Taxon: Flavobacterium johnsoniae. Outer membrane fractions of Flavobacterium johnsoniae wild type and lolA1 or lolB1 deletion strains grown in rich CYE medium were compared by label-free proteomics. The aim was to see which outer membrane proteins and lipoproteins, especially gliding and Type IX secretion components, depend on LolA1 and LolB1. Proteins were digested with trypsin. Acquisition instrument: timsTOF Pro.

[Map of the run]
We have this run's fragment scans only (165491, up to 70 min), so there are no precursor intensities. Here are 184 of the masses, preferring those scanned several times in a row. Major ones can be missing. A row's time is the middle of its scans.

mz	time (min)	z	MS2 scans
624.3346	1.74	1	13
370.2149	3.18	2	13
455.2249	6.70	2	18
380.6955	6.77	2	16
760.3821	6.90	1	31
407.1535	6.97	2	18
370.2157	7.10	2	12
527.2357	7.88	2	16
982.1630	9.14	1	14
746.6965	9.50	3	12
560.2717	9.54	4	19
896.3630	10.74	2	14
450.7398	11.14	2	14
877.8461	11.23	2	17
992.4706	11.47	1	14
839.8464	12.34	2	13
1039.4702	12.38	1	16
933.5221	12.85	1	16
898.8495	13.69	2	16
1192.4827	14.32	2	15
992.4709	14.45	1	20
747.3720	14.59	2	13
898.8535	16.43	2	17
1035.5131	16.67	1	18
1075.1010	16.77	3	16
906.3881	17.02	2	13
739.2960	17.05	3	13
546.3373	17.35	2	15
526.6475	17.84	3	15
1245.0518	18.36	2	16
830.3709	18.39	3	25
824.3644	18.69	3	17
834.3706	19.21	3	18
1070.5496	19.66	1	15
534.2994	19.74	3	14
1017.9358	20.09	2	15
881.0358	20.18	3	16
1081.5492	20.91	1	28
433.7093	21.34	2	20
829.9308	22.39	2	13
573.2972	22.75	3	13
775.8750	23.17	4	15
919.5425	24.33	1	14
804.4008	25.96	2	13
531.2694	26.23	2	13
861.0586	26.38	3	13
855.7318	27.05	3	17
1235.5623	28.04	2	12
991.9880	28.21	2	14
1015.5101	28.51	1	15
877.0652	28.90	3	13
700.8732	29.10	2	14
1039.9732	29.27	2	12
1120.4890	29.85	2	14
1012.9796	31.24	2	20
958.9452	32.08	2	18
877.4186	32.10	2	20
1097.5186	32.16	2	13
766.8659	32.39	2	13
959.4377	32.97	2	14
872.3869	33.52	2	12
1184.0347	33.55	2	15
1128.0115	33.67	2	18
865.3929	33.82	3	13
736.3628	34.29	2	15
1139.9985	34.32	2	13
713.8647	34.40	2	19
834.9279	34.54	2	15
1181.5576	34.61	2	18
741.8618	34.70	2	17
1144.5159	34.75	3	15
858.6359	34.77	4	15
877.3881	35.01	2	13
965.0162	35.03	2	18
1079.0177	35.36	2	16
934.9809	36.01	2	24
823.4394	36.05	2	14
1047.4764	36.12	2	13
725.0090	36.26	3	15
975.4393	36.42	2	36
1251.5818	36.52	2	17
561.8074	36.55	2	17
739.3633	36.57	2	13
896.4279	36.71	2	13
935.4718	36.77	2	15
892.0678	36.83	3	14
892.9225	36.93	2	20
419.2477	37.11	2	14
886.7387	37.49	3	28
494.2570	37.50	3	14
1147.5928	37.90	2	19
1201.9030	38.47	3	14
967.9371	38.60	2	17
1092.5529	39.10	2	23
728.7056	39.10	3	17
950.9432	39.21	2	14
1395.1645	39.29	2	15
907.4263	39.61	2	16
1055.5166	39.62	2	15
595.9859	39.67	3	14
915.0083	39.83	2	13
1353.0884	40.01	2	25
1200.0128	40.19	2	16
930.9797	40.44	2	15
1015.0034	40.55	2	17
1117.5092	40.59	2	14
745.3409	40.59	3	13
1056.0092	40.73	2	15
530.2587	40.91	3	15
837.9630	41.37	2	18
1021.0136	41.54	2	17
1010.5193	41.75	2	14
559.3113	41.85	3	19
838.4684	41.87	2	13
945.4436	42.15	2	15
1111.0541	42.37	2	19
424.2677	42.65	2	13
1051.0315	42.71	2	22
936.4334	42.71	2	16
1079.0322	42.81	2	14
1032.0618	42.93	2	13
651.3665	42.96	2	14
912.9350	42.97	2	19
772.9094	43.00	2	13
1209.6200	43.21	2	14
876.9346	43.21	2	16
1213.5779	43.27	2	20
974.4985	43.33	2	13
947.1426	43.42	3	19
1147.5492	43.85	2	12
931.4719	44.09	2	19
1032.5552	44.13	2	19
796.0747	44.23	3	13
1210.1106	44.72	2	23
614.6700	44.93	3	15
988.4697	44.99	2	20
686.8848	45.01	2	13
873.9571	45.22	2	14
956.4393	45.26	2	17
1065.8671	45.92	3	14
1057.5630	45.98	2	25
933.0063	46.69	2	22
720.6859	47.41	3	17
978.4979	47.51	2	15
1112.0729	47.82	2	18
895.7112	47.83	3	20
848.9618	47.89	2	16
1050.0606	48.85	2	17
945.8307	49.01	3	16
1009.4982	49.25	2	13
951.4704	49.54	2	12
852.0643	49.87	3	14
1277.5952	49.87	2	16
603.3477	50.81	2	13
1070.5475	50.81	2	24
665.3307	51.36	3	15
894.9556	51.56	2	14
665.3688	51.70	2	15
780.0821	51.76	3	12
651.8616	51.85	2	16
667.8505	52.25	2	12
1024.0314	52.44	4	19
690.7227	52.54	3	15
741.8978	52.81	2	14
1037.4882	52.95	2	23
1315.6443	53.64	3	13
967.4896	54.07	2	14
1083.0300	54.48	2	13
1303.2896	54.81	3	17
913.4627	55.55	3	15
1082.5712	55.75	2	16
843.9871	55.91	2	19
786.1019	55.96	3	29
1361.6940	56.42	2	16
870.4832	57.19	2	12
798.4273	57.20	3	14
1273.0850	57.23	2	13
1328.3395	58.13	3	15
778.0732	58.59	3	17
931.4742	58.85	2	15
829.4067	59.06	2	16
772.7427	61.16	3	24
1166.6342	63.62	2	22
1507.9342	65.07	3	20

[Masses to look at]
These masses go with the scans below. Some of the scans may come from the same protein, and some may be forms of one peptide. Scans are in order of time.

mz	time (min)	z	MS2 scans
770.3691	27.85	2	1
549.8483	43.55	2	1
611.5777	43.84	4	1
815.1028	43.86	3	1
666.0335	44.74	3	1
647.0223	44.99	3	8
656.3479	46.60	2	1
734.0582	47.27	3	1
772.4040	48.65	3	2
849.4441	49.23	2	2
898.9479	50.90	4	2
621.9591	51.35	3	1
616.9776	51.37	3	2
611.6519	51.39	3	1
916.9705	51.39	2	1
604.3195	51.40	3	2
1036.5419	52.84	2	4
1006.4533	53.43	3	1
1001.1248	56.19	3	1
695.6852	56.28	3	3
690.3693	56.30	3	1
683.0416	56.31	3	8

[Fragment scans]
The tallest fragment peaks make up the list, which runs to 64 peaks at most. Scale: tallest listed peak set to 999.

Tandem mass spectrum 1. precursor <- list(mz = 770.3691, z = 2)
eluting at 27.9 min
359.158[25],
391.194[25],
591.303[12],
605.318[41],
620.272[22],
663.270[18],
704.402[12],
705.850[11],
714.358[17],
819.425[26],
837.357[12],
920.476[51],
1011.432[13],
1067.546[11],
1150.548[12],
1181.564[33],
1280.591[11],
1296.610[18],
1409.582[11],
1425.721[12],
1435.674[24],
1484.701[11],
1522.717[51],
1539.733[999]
Top hit: DKDNFTDVTLSER
Match confidence: 99%
From: TonB-dependent receptor, plug (Fjoh_0928, A5FLE9)
Annotation: y3 at 391.194; y5 at 605.318; y6 at 704.402; y7 at 819.425; y8 at 920.476; y9 at 1067.546; y10 at 1181.564; y10²⁺ at 591.303; y11 at 1296.610; b3 at 359.158; b5 at 620.272; parent at 1539.733

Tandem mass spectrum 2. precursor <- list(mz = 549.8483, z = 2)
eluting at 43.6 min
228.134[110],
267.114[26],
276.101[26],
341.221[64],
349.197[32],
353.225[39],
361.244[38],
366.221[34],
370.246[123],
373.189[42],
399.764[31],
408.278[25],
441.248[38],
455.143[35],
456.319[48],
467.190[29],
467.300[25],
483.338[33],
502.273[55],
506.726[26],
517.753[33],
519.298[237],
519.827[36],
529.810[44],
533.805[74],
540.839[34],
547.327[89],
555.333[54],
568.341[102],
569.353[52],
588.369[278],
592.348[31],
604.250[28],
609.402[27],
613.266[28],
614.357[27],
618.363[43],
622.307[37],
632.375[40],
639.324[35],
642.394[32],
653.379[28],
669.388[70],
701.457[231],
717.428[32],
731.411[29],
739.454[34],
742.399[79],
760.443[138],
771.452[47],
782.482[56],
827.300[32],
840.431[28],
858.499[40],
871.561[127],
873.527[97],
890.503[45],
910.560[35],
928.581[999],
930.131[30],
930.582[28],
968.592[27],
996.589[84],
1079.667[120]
Top hit: AVGGLINIITK
Match confidence: 99%
From: TonB-dependent receptor, plug (Fjoh_0928, A5FLE9)
Annotation: y3 at 361.244; y5 at 588.369; y6 at 701.457; y8 at 871.561; y9 at 928.581; b3 at 228.134; y4-H2O at 456.319; parent-H2O²⁺ at 540.839

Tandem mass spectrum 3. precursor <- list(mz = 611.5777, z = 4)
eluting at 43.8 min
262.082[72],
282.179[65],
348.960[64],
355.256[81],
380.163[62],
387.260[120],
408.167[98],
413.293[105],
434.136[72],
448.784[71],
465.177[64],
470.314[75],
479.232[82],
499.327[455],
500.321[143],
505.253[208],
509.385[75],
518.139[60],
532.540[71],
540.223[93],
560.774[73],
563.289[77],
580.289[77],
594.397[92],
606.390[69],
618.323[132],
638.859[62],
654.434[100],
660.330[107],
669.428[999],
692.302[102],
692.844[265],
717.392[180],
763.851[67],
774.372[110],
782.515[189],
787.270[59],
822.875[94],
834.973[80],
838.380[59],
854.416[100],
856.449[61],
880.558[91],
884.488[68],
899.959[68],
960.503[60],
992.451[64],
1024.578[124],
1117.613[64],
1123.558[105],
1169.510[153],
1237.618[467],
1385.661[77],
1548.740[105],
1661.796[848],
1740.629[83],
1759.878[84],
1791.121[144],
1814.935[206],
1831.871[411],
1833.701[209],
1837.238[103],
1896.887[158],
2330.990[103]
Top hit: KAVSLIGINYFNYDQVIDKDK
Match confidence: 99%
From: TonB-dependent receptor, plug (Fjoh_0928, A5FLE9)
Annotation: y4 at 505.253; y8 at 960.503; y9 at 1123.558; y10 at 1237.618; y11²⁺ at 692.844; y12²⁺ at 774.372; y13 at 1661.796; y15 at 1831.871; b5 at 499.327; b7 at 669.428; b8 at 782.515; b9²⁺ at 448.784; y13-NH3²⁺ at 822.875; b3-NH3 at 282.179; b6-H2O at 594.397

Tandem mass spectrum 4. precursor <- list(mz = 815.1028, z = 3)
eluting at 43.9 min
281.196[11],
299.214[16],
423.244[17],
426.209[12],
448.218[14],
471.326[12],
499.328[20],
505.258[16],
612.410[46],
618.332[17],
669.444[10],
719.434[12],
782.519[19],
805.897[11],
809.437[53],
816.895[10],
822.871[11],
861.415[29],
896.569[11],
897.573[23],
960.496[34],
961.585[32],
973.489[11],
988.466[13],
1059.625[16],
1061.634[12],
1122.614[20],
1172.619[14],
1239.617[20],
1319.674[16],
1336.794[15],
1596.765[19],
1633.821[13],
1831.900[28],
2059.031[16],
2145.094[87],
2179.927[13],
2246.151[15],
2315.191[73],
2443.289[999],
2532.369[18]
The same neutral mass as scan 3, in a different charge state and at about the same time. The peaks in common include that scan's b5, b8, y4, y8 and y15.
Top hit: KAVSLIGINYFNYDQVIDKDK
Match confidence: 99%
From: TonB-dependent receptor, plug (Fjoh_0928, A5FLE9)
Annotation: y4 at 505.258; y7²⁺ at 423.244; y8 at 960.496; y15 at 1831.900; y18 at 2145.094; y20 at 2315.191; b5 at 499.328; b6 at 612.410; b8 at 782.519; b9 at 896.569; b10 at 1059.625; y13-NH3²⁺ at 822.871; b3-H2O at 281.196; parent-NH3³⁺ at 809.437; parent at 2443.289; internal-GINY at 448.218

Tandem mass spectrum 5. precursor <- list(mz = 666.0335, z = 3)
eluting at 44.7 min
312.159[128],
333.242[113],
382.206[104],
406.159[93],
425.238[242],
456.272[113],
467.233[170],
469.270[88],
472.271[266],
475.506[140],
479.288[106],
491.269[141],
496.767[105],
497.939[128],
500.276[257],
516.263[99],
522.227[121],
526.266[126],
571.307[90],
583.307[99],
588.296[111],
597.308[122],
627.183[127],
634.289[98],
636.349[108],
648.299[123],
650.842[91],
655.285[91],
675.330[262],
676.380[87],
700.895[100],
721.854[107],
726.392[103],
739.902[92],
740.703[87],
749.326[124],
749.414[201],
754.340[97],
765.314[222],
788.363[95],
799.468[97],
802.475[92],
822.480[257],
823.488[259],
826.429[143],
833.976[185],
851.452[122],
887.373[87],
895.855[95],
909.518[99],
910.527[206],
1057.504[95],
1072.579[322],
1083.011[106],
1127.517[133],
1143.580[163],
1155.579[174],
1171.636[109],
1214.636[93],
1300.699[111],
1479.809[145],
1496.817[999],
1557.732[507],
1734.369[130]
Top hit: LESAVPVEVYSPVFFK[+57.0215]K
Match confidence: 35%
Lower-ranked matches: something else (prob. 65%)
From: TonB-dependent receptor, plug (Fjoh_0928, A5FLE9), if the peptide is right
Annotation: y6 at 822.480; y7 at 909.518; y8 at 1072.579; y9 at 1171.636; y10 at 1300.699; y10²⁺ at 650.842; y12 at 1496.817; y14²⁺ at 833.976; b5 at 500.276; y12-NH3 at 1479.809; y12-H2O²⁺ at 739.902; b3-H2O at 312.159; internal-VPVE at 425.238; internal-PVEVYS at 675.330; internal-PVFFK[+57.0215] at 676.380; y6 isotope at 823.488

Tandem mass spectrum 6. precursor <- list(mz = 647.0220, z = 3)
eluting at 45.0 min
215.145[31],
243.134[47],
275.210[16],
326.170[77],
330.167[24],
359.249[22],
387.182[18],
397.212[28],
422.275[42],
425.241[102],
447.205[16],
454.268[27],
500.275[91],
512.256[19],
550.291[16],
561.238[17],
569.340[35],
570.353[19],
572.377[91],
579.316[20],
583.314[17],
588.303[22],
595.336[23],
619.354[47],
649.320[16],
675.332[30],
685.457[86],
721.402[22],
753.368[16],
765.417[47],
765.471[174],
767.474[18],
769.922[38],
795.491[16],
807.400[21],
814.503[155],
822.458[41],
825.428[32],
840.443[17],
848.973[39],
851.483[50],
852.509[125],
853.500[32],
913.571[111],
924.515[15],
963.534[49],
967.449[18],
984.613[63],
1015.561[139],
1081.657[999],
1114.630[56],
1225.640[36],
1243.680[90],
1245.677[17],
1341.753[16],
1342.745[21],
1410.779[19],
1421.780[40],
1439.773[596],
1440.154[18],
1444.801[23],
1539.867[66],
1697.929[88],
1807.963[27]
Top hit: LESAVPVEVYSPVFFKK
Match confidence: 99%
From: TonB-dependent receptor, plug (Fjoh_0928, A5FLE9)
Annotation: y2 at 275.210; y3 at 422.275; y4 at 569.340; y6 at 765.471; y7 at 852.509; y8 at 1015.561; y9 at 1114.630; y10 at 1243.680; y11 at 1342.745; y12 at 1439.773; y13²⁺ at 769.922; y15²⁺ at 848.973; b2 at 243.134; b3 at 330.167; b5 at 500.275; b8 at 825.428; b9 at 924.515; y10-H2O at 1225.640; y12-H2O at 1421.780; y15-NH3²⁺ at 840.443; y16-H2O at 1807.963; b6-H2O at 579.316; internal-PVE at 326.170; internal-VPVE at 425.241; internal-PVEVY at 588.303; internal-PVEVYS at 675.332

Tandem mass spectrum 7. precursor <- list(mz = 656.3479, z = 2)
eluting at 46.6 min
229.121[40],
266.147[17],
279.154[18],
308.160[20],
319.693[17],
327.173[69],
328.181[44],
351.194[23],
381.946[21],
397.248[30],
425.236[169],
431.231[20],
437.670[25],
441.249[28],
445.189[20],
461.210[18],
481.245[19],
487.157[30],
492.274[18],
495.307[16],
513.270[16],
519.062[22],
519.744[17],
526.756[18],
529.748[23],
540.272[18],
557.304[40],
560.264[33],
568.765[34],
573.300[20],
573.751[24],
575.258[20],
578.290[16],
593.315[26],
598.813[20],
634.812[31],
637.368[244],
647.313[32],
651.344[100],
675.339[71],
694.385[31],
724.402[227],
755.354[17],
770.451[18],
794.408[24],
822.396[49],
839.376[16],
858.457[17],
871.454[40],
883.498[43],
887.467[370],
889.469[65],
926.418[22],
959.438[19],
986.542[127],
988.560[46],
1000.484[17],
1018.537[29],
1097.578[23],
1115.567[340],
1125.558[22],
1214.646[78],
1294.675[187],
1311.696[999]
Top hit: PVEVYSPVFFK
Match confidence: 99%
From: TonB-dependent receptor, plug (Fjoh_0928, A5FLE9)
Annotation: y3 at 441.249; y5 at 637.368; y6 at 724.402; y7 at 887.467; y8 at 986.542; y9 at 1115.567; y10 at 1214.646; b4 at 425.236; b6 at 675.339; b8 at 871.454; b9 at 1018.537; y9-H2O at 1097.578; y10-H2O²⁺ at 598.813; b3-H2O at 308.160; parent at 1311.696; internal-SPVF at 431.231

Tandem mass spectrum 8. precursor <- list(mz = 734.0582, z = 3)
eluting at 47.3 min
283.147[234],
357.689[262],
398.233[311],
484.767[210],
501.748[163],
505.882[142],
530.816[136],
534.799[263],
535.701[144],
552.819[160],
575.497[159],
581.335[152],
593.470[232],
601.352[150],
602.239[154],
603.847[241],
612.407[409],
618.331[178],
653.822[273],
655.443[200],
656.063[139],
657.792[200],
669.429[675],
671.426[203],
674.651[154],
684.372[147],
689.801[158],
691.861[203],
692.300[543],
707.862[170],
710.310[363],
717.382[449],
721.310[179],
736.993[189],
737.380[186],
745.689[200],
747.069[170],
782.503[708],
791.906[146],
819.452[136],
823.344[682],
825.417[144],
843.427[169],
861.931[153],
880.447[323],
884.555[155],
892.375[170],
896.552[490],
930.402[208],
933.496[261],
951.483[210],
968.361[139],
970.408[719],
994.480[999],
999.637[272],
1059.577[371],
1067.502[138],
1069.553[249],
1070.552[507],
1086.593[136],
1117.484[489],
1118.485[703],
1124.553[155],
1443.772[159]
Against scan 3, this peptide measures about 243.13 Da lighter. The peaks in common include scan 3's b7 and b8. Shifted by that mass: that scan's y8 to 717.382 (y6 here), y9 to 880.447 (y7 here), y10 to 994.480 (y8 here).
Top hit: KAVSLIGINYFNYDQVIDK
Match confidence: 90%
From: TonB-dependent receptor, plug (Fjoh_0928, A5FLE9)
Annotation: y6 at 717.382; y7 at 880.447; y8 at 994.480; y16²⁺ at 951.483; b6 at 612.407; b7 at 669.429; b8 at 782.503; b9 at 896.552; b11²⁺ at 603.847
Probably mixed in: TKPNSSVVSSVFFMC[+57.0215]LEDR [z=3] - y5 at 692.300; y6 at 823.344; y7 at 970.408; y8 at 1117.484

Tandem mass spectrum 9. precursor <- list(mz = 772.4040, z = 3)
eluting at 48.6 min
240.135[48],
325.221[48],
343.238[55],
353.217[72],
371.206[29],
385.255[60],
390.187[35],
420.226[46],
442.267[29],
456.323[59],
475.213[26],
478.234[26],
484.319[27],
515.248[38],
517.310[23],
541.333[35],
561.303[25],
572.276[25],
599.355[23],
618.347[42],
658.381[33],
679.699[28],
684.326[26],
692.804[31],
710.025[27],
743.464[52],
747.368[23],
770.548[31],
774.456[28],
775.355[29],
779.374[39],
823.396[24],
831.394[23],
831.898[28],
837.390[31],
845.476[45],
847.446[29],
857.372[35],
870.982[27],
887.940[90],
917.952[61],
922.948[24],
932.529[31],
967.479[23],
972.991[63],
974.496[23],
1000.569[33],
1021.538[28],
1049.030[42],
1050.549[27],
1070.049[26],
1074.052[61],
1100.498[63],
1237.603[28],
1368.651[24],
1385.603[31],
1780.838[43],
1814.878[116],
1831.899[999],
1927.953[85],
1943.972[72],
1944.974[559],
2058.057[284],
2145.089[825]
Compared with scan 3, this peptide measures about 128.09 Da lighter. Recurring here: scan 3's y10 and y15. Moved by the same mass: scan 3's b7 to 541.333 (b6 here).
Top hit: AVSLIGINYFNYDQVIDKDK
Match confidence: 90%
From: TonB-dependent receptor, plug (Fjoh_0928, A5FLE9)
Annotation: y5 at 618.347; y7 at 845.476; y10 at 1237.603; y13²⁺ at 831.394; y14²⁺ at 887.940; y15 at 1831.899; y16 at 1944.974; y16²⁺ at 972.991; y17 at 2058.057; y18 at 2145.089; b5 at 484.319; b6 at 541.333; y11-NH3²⁺ at 684.326; y15-NH3 at 1814.878; y16-NH3 at 1927.953; b3-H2O at 240.135; b4-H2O at 353.217; y13²⁺ isotope at 831.898

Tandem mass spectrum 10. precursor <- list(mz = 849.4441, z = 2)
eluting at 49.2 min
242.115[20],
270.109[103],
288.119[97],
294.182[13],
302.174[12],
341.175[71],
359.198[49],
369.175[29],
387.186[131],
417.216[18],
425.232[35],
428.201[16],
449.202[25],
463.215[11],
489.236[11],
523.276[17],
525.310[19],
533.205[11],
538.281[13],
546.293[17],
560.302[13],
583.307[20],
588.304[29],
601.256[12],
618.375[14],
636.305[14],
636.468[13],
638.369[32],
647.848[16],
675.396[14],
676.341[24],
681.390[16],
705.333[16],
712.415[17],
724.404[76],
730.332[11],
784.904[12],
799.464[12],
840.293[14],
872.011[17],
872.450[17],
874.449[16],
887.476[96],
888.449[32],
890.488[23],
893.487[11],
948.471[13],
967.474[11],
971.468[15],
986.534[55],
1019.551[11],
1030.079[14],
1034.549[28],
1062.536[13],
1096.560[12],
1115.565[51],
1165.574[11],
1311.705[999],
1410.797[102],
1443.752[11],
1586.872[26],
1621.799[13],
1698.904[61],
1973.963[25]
Against scan 7, the neutral mass is about 386.19 Da heavier. Recurring here: scan 7's y6, y7, y8 and y9.
Top hit: ESAVPVEVYSPVFFK
Match confidence: 99%
From: TonB-dependent receptor, plug (Fjoh_0928, A5FLE9)
Annotation: y2 at 294.182; y6 at 724.404; y7 at 887.476; y8 at 986.534; y9 at 1115.565; y11 at 1311.705; b3 at 288.119; b4 at 387.186; b6 at 583.307; y11-NH3²⁺ at 647.848; b3-H2O at 270.109; b4-H2O at 369.175; internal-PVEVY at 588.304

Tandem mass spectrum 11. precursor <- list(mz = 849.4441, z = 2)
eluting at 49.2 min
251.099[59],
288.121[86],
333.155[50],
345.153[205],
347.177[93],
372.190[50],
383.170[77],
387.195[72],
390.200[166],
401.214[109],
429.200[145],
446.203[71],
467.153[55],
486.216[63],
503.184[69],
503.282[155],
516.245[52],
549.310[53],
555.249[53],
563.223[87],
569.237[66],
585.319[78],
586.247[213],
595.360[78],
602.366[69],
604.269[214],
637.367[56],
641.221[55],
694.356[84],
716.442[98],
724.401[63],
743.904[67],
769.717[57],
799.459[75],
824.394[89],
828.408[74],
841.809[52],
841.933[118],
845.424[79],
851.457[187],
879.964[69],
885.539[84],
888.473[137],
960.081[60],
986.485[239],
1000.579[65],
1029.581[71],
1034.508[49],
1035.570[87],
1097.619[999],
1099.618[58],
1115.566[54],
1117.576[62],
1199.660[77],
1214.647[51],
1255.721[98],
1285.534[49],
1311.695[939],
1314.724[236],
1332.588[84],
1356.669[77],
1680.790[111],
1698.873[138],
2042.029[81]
The same precursor as scan 10 and at about the same time. The peaks in common include that scan's b3, b4, y6, y9 and y11.
Top hit: ESAVPVEVYSPVFFK
Match confidence: 80%
Lower-ranked matches: something else (prob. 20%)
From: TonB-dependent receptor, plug (Fjoh_0928, A5FLE9), if the peptide is right
Annotation: y5 at 637.367; y6 at 724.401; y9 at 1115.566; y10 at 1214.647; y11 at 1311.695; b3 at 288.121; b4 at 387.195

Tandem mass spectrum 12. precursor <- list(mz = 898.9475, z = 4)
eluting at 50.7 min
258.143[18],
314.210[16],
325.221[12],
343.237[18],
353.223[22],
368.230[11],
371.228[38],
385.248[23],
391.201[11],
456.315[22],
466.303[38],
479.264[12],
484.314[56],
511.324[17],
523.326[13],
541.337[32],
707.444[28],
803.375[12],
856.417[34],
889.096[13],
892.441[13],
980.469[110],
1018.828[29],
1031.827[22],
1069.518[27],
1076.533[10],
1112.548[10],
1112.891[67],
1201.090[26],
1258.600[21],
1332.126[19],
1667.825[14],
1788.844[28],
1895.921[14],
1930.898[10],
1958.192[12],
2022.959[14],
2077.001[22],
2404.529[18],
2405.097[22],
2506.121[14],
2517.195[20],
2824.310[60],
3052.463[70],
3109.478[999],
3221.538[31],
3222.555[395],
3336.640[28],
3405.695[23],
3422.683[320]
Against scan 9, this peptide measures about 1277.57 Da heavier. The peaks in common include that scan's b5 and b6. Shifted by that mass: scan 9's y5 to 1895.921 (y16 here), y15 to 3109.478 (y26 here), y16 to 3222.555 (y27 here), y18 to 3422.683 (y29 here).
Top hit: AVSLIGINYFNYDQVIDKDKDNFTDVTLSER
Match confidence: 90%
From: TonB-dependent receptor, plug (Fjoh_0928, A5FLE9)
Annotation: y3 at 391.201; y14 at 1667.825; y16 at 1895.921; y20²⁺ at 1201.090; y24³⁺ at 980.469; y25 at 3052.463; y26 at 3109.478; y27 at 3222.555; y28³⁺ at 1112.548; y29 at 3422.683; b3 at 258.143; b4 at 371.228; b5 at 484.314; b6 at 541.337; y29-NH3 at 3405.695; b4-H2O at 353.223; b5-H2O at 466.303; b6-H2O at 523.326; b19-NH3²⁺ at 1076.533; a4 at 343.237; internal-SLI at 314.210

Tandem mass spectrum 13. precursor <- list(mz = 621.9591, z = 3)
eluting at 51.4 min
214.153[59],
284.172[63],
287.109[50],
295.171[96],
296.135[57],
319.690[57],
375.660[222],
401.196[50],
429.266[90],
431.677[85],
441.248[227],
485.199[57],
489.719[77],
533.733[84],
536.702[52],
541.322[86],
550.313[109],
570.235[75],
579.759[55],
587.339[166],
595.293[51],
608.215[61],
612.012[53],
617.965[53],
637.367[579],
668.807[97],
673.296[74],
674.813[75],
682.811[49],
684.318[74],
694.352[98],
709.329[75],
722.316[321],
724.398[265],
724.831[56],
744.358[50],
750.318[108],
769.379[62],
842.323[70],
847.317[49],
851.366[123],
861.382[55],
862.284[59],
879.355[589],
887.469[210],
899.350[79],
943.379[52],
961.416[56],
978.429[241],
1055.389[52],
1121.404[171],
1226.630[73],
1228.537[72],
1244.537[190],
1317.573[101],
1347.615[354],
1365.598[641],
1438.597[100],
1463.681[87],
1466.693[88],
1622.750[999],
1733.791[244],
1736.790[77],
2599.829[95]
Top hit: LESAVPVEVYSPVFFK with an iron(III) ion in place of three protons (+52.911 Da); the site is not settled
Match confidence: 40%
Lower-ranked matches: something else (prob. 60%)
From: TonB-dependent receptor, plug (Fjoh_0928, A5FLE9), if the peptide is right
Annotation: y3 at 441.248; y5 at 637.367; y6 at 724.398; y7 at 887.469; y11²⁺ at 682.811; y12 at 1463.681; b4 at 401.196; y15-NH3 at 1733.791

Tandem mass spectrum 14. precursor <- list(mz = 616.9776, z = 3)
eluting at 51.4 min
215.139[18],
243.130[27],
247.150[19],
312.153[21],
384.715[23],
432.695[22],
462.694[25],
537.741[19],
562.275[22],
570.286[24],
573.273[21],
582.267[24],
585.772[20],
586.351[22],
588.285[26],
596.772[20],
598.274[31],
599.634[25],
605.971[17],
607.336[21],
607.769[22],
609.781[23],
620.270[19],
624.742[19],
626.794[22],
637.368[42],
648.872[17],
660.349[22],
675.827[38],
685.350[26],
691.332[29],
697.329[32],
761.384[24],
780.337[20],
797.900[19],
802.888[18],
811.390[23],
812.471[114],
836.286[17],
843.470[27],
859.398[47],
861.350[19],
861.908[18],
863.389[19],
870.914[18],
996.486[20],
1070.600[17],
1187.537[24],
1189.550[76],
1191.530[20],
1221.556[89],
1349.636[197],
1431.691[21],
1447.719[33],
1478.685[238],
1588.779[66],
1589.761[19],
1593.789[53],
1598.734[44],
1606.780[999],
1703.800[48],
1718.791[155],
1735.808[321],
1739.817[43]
Top hit: unidentified

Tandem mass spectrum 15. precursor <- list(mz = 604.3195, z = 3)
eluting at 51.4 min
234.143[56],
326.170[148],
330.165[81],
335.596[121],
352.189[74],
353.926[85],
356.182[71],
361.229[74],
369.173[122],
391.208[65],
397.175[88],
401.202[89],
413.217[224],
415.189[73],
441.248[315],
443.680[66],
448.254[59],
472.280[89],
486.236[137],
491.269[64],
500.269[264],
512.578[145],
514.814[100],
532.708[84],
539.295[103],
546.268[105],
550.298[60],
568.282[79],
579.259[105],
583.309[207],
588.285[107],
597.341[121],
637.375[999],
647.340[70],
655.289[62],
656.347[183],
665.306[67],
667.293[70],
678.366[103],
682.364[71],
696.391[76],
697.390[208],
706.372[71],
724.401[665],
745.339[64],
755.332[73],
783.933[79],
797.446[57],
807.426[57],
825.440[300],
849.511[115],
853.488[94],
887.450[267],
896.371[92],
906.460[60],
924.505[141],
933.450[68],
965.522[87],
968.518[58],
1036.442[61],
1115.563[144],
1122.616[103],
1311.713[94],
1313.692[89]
Against scan 10, the neutral mass is about 113.06 Da heavier. The peaks in common include that scan's y6, y9 and y11.
Top hit: LESAVPVEVYSPVFFK
Match confidence: 90%
From: TonB-dependent receptor, plug (Fjoh_0928, A5FLE9)
Annotation: y3 at 441.248; y5 at 637.375; y6 at 724.401; y7 at 887.450; y9 at 1115.563; y11 at 1311.713; y11²⁺ at 656.347; b3 at 330.165; b4 at 401.202; b5 at 500.269; b7 at 696.391; b8 at 825.440; b9 at 924.505; y8-H2O at 968.518; y11-H2O²⁺ at 647.340; b8-H2O at 807.426; internal-PVE at 326.170

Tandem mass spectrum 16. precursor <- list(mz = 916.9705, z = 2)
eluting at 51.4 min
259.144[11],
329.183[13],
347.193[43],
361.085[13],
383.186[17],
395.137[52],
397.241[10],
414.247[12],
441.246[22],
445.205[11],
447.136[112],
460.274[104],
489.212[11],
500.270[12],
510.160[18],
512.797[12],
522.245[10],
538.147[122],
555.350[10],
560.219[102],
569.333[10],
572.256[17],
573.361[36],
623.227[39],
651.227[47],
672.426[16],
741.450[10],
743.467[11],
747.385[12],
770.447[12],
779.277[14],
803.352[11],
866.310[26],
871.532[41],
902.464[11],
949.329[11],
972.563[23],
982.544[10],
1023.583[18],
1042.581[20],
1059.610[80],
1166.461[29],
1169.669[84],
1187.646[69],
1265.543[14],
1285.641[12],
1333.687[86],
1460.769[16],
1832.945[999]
Top hit: no reliable match

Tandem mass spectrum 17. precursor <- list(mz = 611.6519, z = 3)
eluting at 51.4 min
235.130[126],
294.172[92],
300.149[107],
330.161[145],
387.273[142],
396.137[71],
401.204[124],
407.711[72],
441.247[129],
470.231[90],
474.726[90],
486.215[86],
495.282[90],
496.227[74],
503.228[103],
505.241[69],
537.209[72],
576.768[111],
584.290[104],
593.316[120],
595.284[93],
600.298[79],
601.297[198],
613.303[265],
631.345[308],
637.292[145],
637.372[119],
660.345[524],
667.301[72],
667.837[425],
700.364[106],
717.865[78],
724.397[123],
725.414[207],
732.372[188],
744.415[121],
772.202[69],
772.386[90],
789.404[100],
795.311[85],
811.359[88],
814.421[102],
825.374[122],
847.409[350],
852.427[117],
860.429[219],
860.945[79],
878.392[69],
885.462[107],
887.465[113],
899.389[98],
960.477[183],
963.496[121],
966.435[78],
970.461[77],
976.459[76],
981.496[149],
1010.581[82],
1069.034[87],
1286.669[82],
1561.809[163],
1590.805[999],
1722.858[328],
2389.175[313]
Against scan 15, this peptide measures about 22.00 Da heavier. The peaks in common include that scan's b3, b4, y3, y5, y6 and y7.
Top hit: LESAVPVEVYSPVFFK with a sodium ion in place of a proton (+21.982 Da); the site is not settled
Match confidence: 90%
From: TonB-dependent receptor, plug (Fjoh_0928, A5FLE9)
Annotation: y3 at 441.247; y5 at 637.372; y6 at 724.397; y7 at 887.465; y14 at 1590.805; y15²⁺ at 860.429; b3 at 330.161; b4 at 401.204; b8 at 847.409

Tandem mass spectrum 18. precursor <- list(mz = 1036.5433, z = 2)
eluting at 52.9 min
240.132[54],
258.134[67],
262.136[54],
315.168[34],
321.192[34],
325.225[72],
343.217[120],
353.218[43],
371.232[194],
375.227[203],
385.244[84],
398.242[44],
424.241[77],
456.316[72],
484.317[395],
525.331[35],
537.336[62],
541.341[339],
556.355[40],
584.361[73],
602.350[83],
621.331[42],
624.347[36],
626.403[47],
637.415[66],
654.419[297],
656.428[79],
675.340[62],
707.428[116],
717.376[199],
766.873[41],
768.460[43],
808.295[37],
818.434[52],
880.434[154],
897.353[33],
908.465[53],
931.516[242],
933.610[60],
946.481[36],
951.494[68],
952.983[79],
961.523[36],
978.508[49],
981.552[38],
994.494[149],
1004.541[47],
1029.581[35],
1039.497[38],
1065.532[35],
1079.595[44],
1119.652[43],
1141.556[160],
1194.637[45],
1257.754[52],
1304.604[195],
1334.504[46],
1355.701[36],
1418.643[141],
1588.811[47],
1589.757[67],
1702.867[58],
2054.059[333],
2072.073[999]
Compared with scan 8, this peptide measures about 128.08 Da lighter. Shared peaks include scan 8's y6, y7, y8 and y16²⁺. Moved by the same mass: scan 8's b6 to 484.317 (b5 here), b7 to 541.341 (b6 here), b8 to 654.419 (b7 here), b9 to 768.460 (b8 here).
Top hit: AVSLIGINYFNYDQVIDK
Match confidence: 99%
From: TonB-dependent receptor, plug (Fjoh_0928, A5FLE9)
Annotation: y2 at 262.136; y3 at 375.227; y5 at 602.350; y6 at 717.376; y7 at 880.434; y8 at 994.494; y9 at 1141.556; y10 at 1304.604; y11 at 1418.643; y16²⁺ at 951.494; b4 at 371.232; b5 at 484.317; b6 at 541.341; b7 at 654.419; b8 at 768.460; b9 at 931.516; b12 at 1355.701; b3-H2O at 240.132; b4-H2O at 353.218; a5 at 456.316; parent at 2072.073; internal-IGIN at 398.242

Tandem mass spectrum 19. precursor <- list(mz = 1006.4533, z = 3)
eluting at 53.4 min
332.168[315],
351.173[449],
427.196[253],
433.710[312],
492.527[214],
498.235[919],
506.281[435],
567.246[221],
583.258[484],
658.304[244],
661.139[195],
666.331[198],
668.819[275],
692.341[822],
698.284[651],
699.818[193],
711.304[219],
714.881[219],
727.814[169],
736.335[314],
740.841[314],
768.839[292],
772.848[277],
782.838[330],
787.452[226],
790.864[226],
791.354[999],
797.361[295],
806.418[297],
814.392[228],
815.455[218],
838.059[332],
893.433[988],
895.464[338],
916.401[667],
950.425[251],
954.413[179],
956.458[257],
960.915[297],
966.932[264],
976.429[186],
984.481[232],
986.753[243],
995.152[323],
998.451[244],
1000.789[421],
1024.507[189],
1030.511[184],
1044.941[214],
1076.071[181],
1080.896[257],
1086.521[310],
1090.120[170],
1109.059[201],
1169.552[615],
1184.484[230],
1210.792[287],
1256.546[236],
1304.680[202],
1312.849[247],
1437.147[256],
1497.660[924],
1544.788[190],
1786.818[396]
Top hit: NPTNAPAFSADYFTTSYFESNLDLGM[+15.9949]K
Match confidence: 90%
From: TonB-dependent receptor, plug (Fjoh_0928, A5FLE9)
Annotation: y3 at 351.173; y7 at 806.418; y8 at 893.433; y10 at 1169.552; b4 at 427.196; b5 at 498.235; b7 at 666.331; b14 at 1497.660; y11-NH3²⁺ at 658.304; b10-NH3 at 954.413; parent-NH3³⁺ at 1000.789

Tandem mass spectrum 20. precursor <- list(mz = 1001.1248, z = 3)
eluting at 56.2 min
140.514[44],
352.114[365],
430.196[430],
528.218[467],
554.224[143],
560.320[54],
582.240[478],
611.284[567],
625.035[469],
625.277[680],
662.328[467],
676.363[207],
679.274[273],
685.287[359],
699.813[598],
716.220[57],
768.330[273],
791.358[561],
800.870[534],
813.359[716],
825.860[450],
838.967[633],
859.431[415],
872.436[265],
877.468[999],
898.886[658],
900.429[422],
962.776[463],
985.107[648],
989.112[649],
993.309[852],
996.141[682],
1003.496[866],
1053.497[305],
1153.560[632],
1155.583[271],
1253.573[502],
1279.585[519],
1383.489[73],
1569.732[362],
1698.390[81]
Top hit: NPTNAPAFSADYFTTSYFESNLDLGMK
Match confidence: 60%
Lower-ranked matches: something else (prob. 40%)
From: TonB-dependent receptor, plug (Fjoh_0928, A5FLE9), if the peptide is right
Annotation: y6 at 676.363; y10 at 1153.560; b9 at 900.429; y8-H2O at 859.431; y23-NH3²⁺ at 1279.585

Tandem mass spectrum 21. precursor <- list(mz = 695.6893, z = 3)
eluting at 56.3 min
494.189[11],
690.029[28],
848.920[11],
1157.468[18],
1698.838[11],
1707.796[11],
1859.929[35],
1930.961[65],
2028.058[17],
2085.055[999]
Top hit: GPASSLYGSEAVGGLINIITK and a calcium ion in place of two protons (+37.947 Da), position not fixed by the fragments
Match confidence: 40%
Lower-ranked matches: something else (prob. 60%)
From: TonB-dependent receptor, plug (Fjoh_0928, A5FLE9), if the peptide is right
Annotation: y18 at 1859.929; y19 at 1930.961; y20 at 2028.058; b12 at 1157.468; b18-NH3 at 1707.796; parent at 2085.055

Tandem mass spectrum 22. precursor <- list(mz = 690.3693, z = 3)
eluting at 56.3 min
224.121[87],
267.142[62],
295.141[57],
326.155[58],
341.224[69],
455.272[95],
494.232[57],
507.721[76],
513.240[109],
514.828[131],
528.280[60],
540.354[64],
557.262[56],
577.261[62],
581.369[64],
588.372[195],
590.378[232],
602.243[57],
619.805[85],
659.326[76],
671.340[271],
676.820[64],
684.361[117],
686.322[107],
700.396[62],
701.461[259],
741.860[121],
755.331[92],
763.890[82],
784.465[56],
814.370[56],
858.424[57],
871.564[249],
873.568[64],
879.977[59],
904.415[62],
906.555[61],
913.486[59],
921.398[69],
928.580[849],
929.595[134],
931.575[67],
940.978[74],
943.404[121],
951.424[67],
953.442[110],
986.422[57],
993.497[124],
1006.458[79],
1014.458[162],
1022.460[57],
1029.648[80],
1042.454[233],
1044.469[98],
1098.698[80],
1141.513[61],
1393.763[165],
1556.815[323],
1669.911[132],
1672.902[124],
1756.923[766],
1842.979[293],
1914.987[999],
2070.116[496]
Compared with scan 2, the neutral mass is about 970.40 Da heavier. Recurring here: scan 2's y5, y6, y8 and y9.
Top hit: GPASSLYGSEAVGGLINIITK, carrying a sodium ion in place of a proton (+21.982 Da) at an undetermined site
Match confidence: 90%
From: TonB-dependent receptor, plug (Fjoh_0928, A5FLE9)
Annotation: y5 at 588.372; y6 at 701.461; y8 at 871.564; y9 at 928.580; y11 at 1098.698; y14 at 1393.763; y15 at 1556.815; y16 at 1669.911; y17 at 1756.923; y19 at 1914.987; b11 at 1042.454; b12 at 1141.513; y18-H2O²⁺ at 913.486; b4-H2O at 295.141; parent-H2O³⁺ at 684.361

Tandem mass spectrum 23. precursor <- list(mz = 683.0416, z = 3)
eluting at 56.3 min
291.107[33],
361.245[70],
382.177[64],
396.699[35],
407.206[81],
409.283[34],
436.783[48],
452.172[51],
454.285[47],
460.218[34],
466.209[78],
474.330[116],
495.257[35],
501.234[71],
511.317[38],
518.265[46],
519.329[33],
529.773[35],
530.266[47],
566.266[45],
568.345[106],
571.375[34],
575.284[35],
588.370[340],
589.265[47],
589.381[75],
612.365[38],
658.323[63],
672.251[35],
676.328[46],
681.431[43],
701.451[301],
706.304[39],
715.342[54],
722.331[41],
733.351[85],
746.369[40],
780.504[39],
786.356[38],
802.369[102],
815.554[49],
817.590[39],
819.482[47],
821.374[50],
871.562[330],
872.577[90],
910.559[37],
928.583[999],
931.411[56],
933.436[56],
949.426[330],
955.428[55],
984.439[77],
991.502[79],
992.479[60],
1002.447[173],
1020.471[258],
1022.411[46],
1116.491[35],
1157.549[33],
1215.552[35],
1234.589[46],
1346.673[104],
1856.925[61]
Compared with scan 22, this peptide measures about 21.98 Da lighter. Recurring here: that scan's y5, y6, y8 and y9. Shifted by that mass: scan 22's b11 to 1020.471.
Top hit: GPASSLYGSEAVGGLINIITK
Match confidence: 99%
From: TonB-dependent receptor, plug (Fjoh_0928, A5FLE9)
Annotation: y3 at 361.245; y4 at 474.330; y5 at 588.370; y6 at 701.451; y8 at 871.562; y9 at 928.583; b7 at 676.328; b8 at 733.351; b10 at 949.426; b11 at 1020.471; b15 at 1346.673; y9-H2O at 910.559; b5-H2O at 382.177; b6-H2O at 495.257; b7-H2O at 658.323; b8-H2O at 715.342; b9-H2O at 802.369; b10-H2O at 931.411; b11-H2O at 1002.447; b14-H2O at 1215.552

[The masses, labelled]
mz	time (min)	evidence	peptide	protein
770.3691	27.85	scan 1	DKDNFTDVTLSER	TonB-dependent receptor, plug (A5FLE9)
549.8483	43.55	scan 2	AVGGLINIITK	TonB-dependent receptor, plug (A5FLE9)
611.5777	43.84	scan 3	KAVSLIGINYFNYDQVIDKDK	TonB-dependent receptor, plug (A5FLE9)
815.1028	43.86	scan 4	KAVSLIGINYFNYDQVIDKDK	TonB-dependent receptor, plug (A5FLE9)
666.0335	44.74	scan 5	LESAVPVEVYSPVFFK[+57.0215]K (only a guess)	TonB-dependent receptor, plug (A5FLE9), if the peptide is right
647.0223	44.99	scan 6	LESAVPVEVYSPVFFKK	TonB-dependent receptor, plug (A5FLE9)
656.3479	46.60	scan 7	PVEVYSPVFFK	TonB-dependent receptor, plug (A5FLE9)
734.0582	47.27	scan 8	KAVSLIGINYFNYDQVIDK	TonB-dependent receptor, plug (A5FLE9)
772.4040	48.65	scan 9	AVSLIGINYFNYDQVIDKDK	TonB-dependent receptor, plug (A5FLE9)
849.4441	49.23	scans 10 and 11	ESAVPVEVYSPVFFK	TonB-dependent receptor, plug (A5FLE9)
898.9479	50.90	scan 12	AVSLIGINYFNYDQVIDKDKDNFTDVTLSER	TonB-dependent receptor, plug (A5FLE9)
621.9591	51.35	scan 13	LESAVPVEVYSPVFFK, carrying an iron(III) ion in place of three protons (+52.911 Da) at an undetermined site (only a guess)	TonB-dependent receptor, plug (A5FLE9), if the peptide is right
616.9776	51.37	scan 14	unlabelled	-
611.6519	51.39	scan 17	LESAVPVEVYSPVFFK + a sodium ion in place of a proton (+21.982 Da) (site open)	TonB-dependent receptor, plug (A5FLE9)
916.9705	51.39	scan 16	unlabelled	-
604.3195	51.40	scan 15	LESAVPVEVYSPVFFK	TonB-dependent receptor, plug (A5FLE9)
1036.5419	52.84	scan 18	AVSLIGINYFNYDQVIDK	TonB-dependent receptor, plug (A5FLE9)
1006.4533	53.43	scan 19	NPTNAPAFSADYFTTSYFESNLDLGM[+15.9949]K	TonB-dependent receptor, plug (A5FLE9)
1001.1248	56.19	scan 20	NPTNAPAFSADYFTTSYFESNLDLGMK (uncertain)	TonB-dependent receptor, plug (A5FLE9), if the peptide is right
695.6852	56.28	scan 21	GPASSLYGSEAVGGLINIITK and a calcium ion in place of two protons (+37.947 Da), position not fixed by the fragments (only a guess)	TonB-dependent receptor, plug (A5FLE9), if the peptide is right
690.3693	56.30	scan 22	GPASSLYGSEAVGGLINIITK with a sodium ion in place of a proton (+21.982 Da); the site is not settled	TonB-dependent receptor, plug (A5FLE9)
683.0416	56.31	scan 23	GPASSLYGSEAVGGLINIITK	TonB-dependent receptor, plug (A5FLE9)

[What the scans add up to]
- Scans 1, 2, 3, 4, 6, 7, 8, 9, 10, 12, 15, 17, 18, 19, 22 and 23: 13 peptides of TonB-dependent receptor, plug (Fjoh_0928, A5FLE9). These scans cover residues 116-132, 207-254 and 260-291 of its 750 residues. Scans 5, 11, 13, 20 and 21 may belong here too.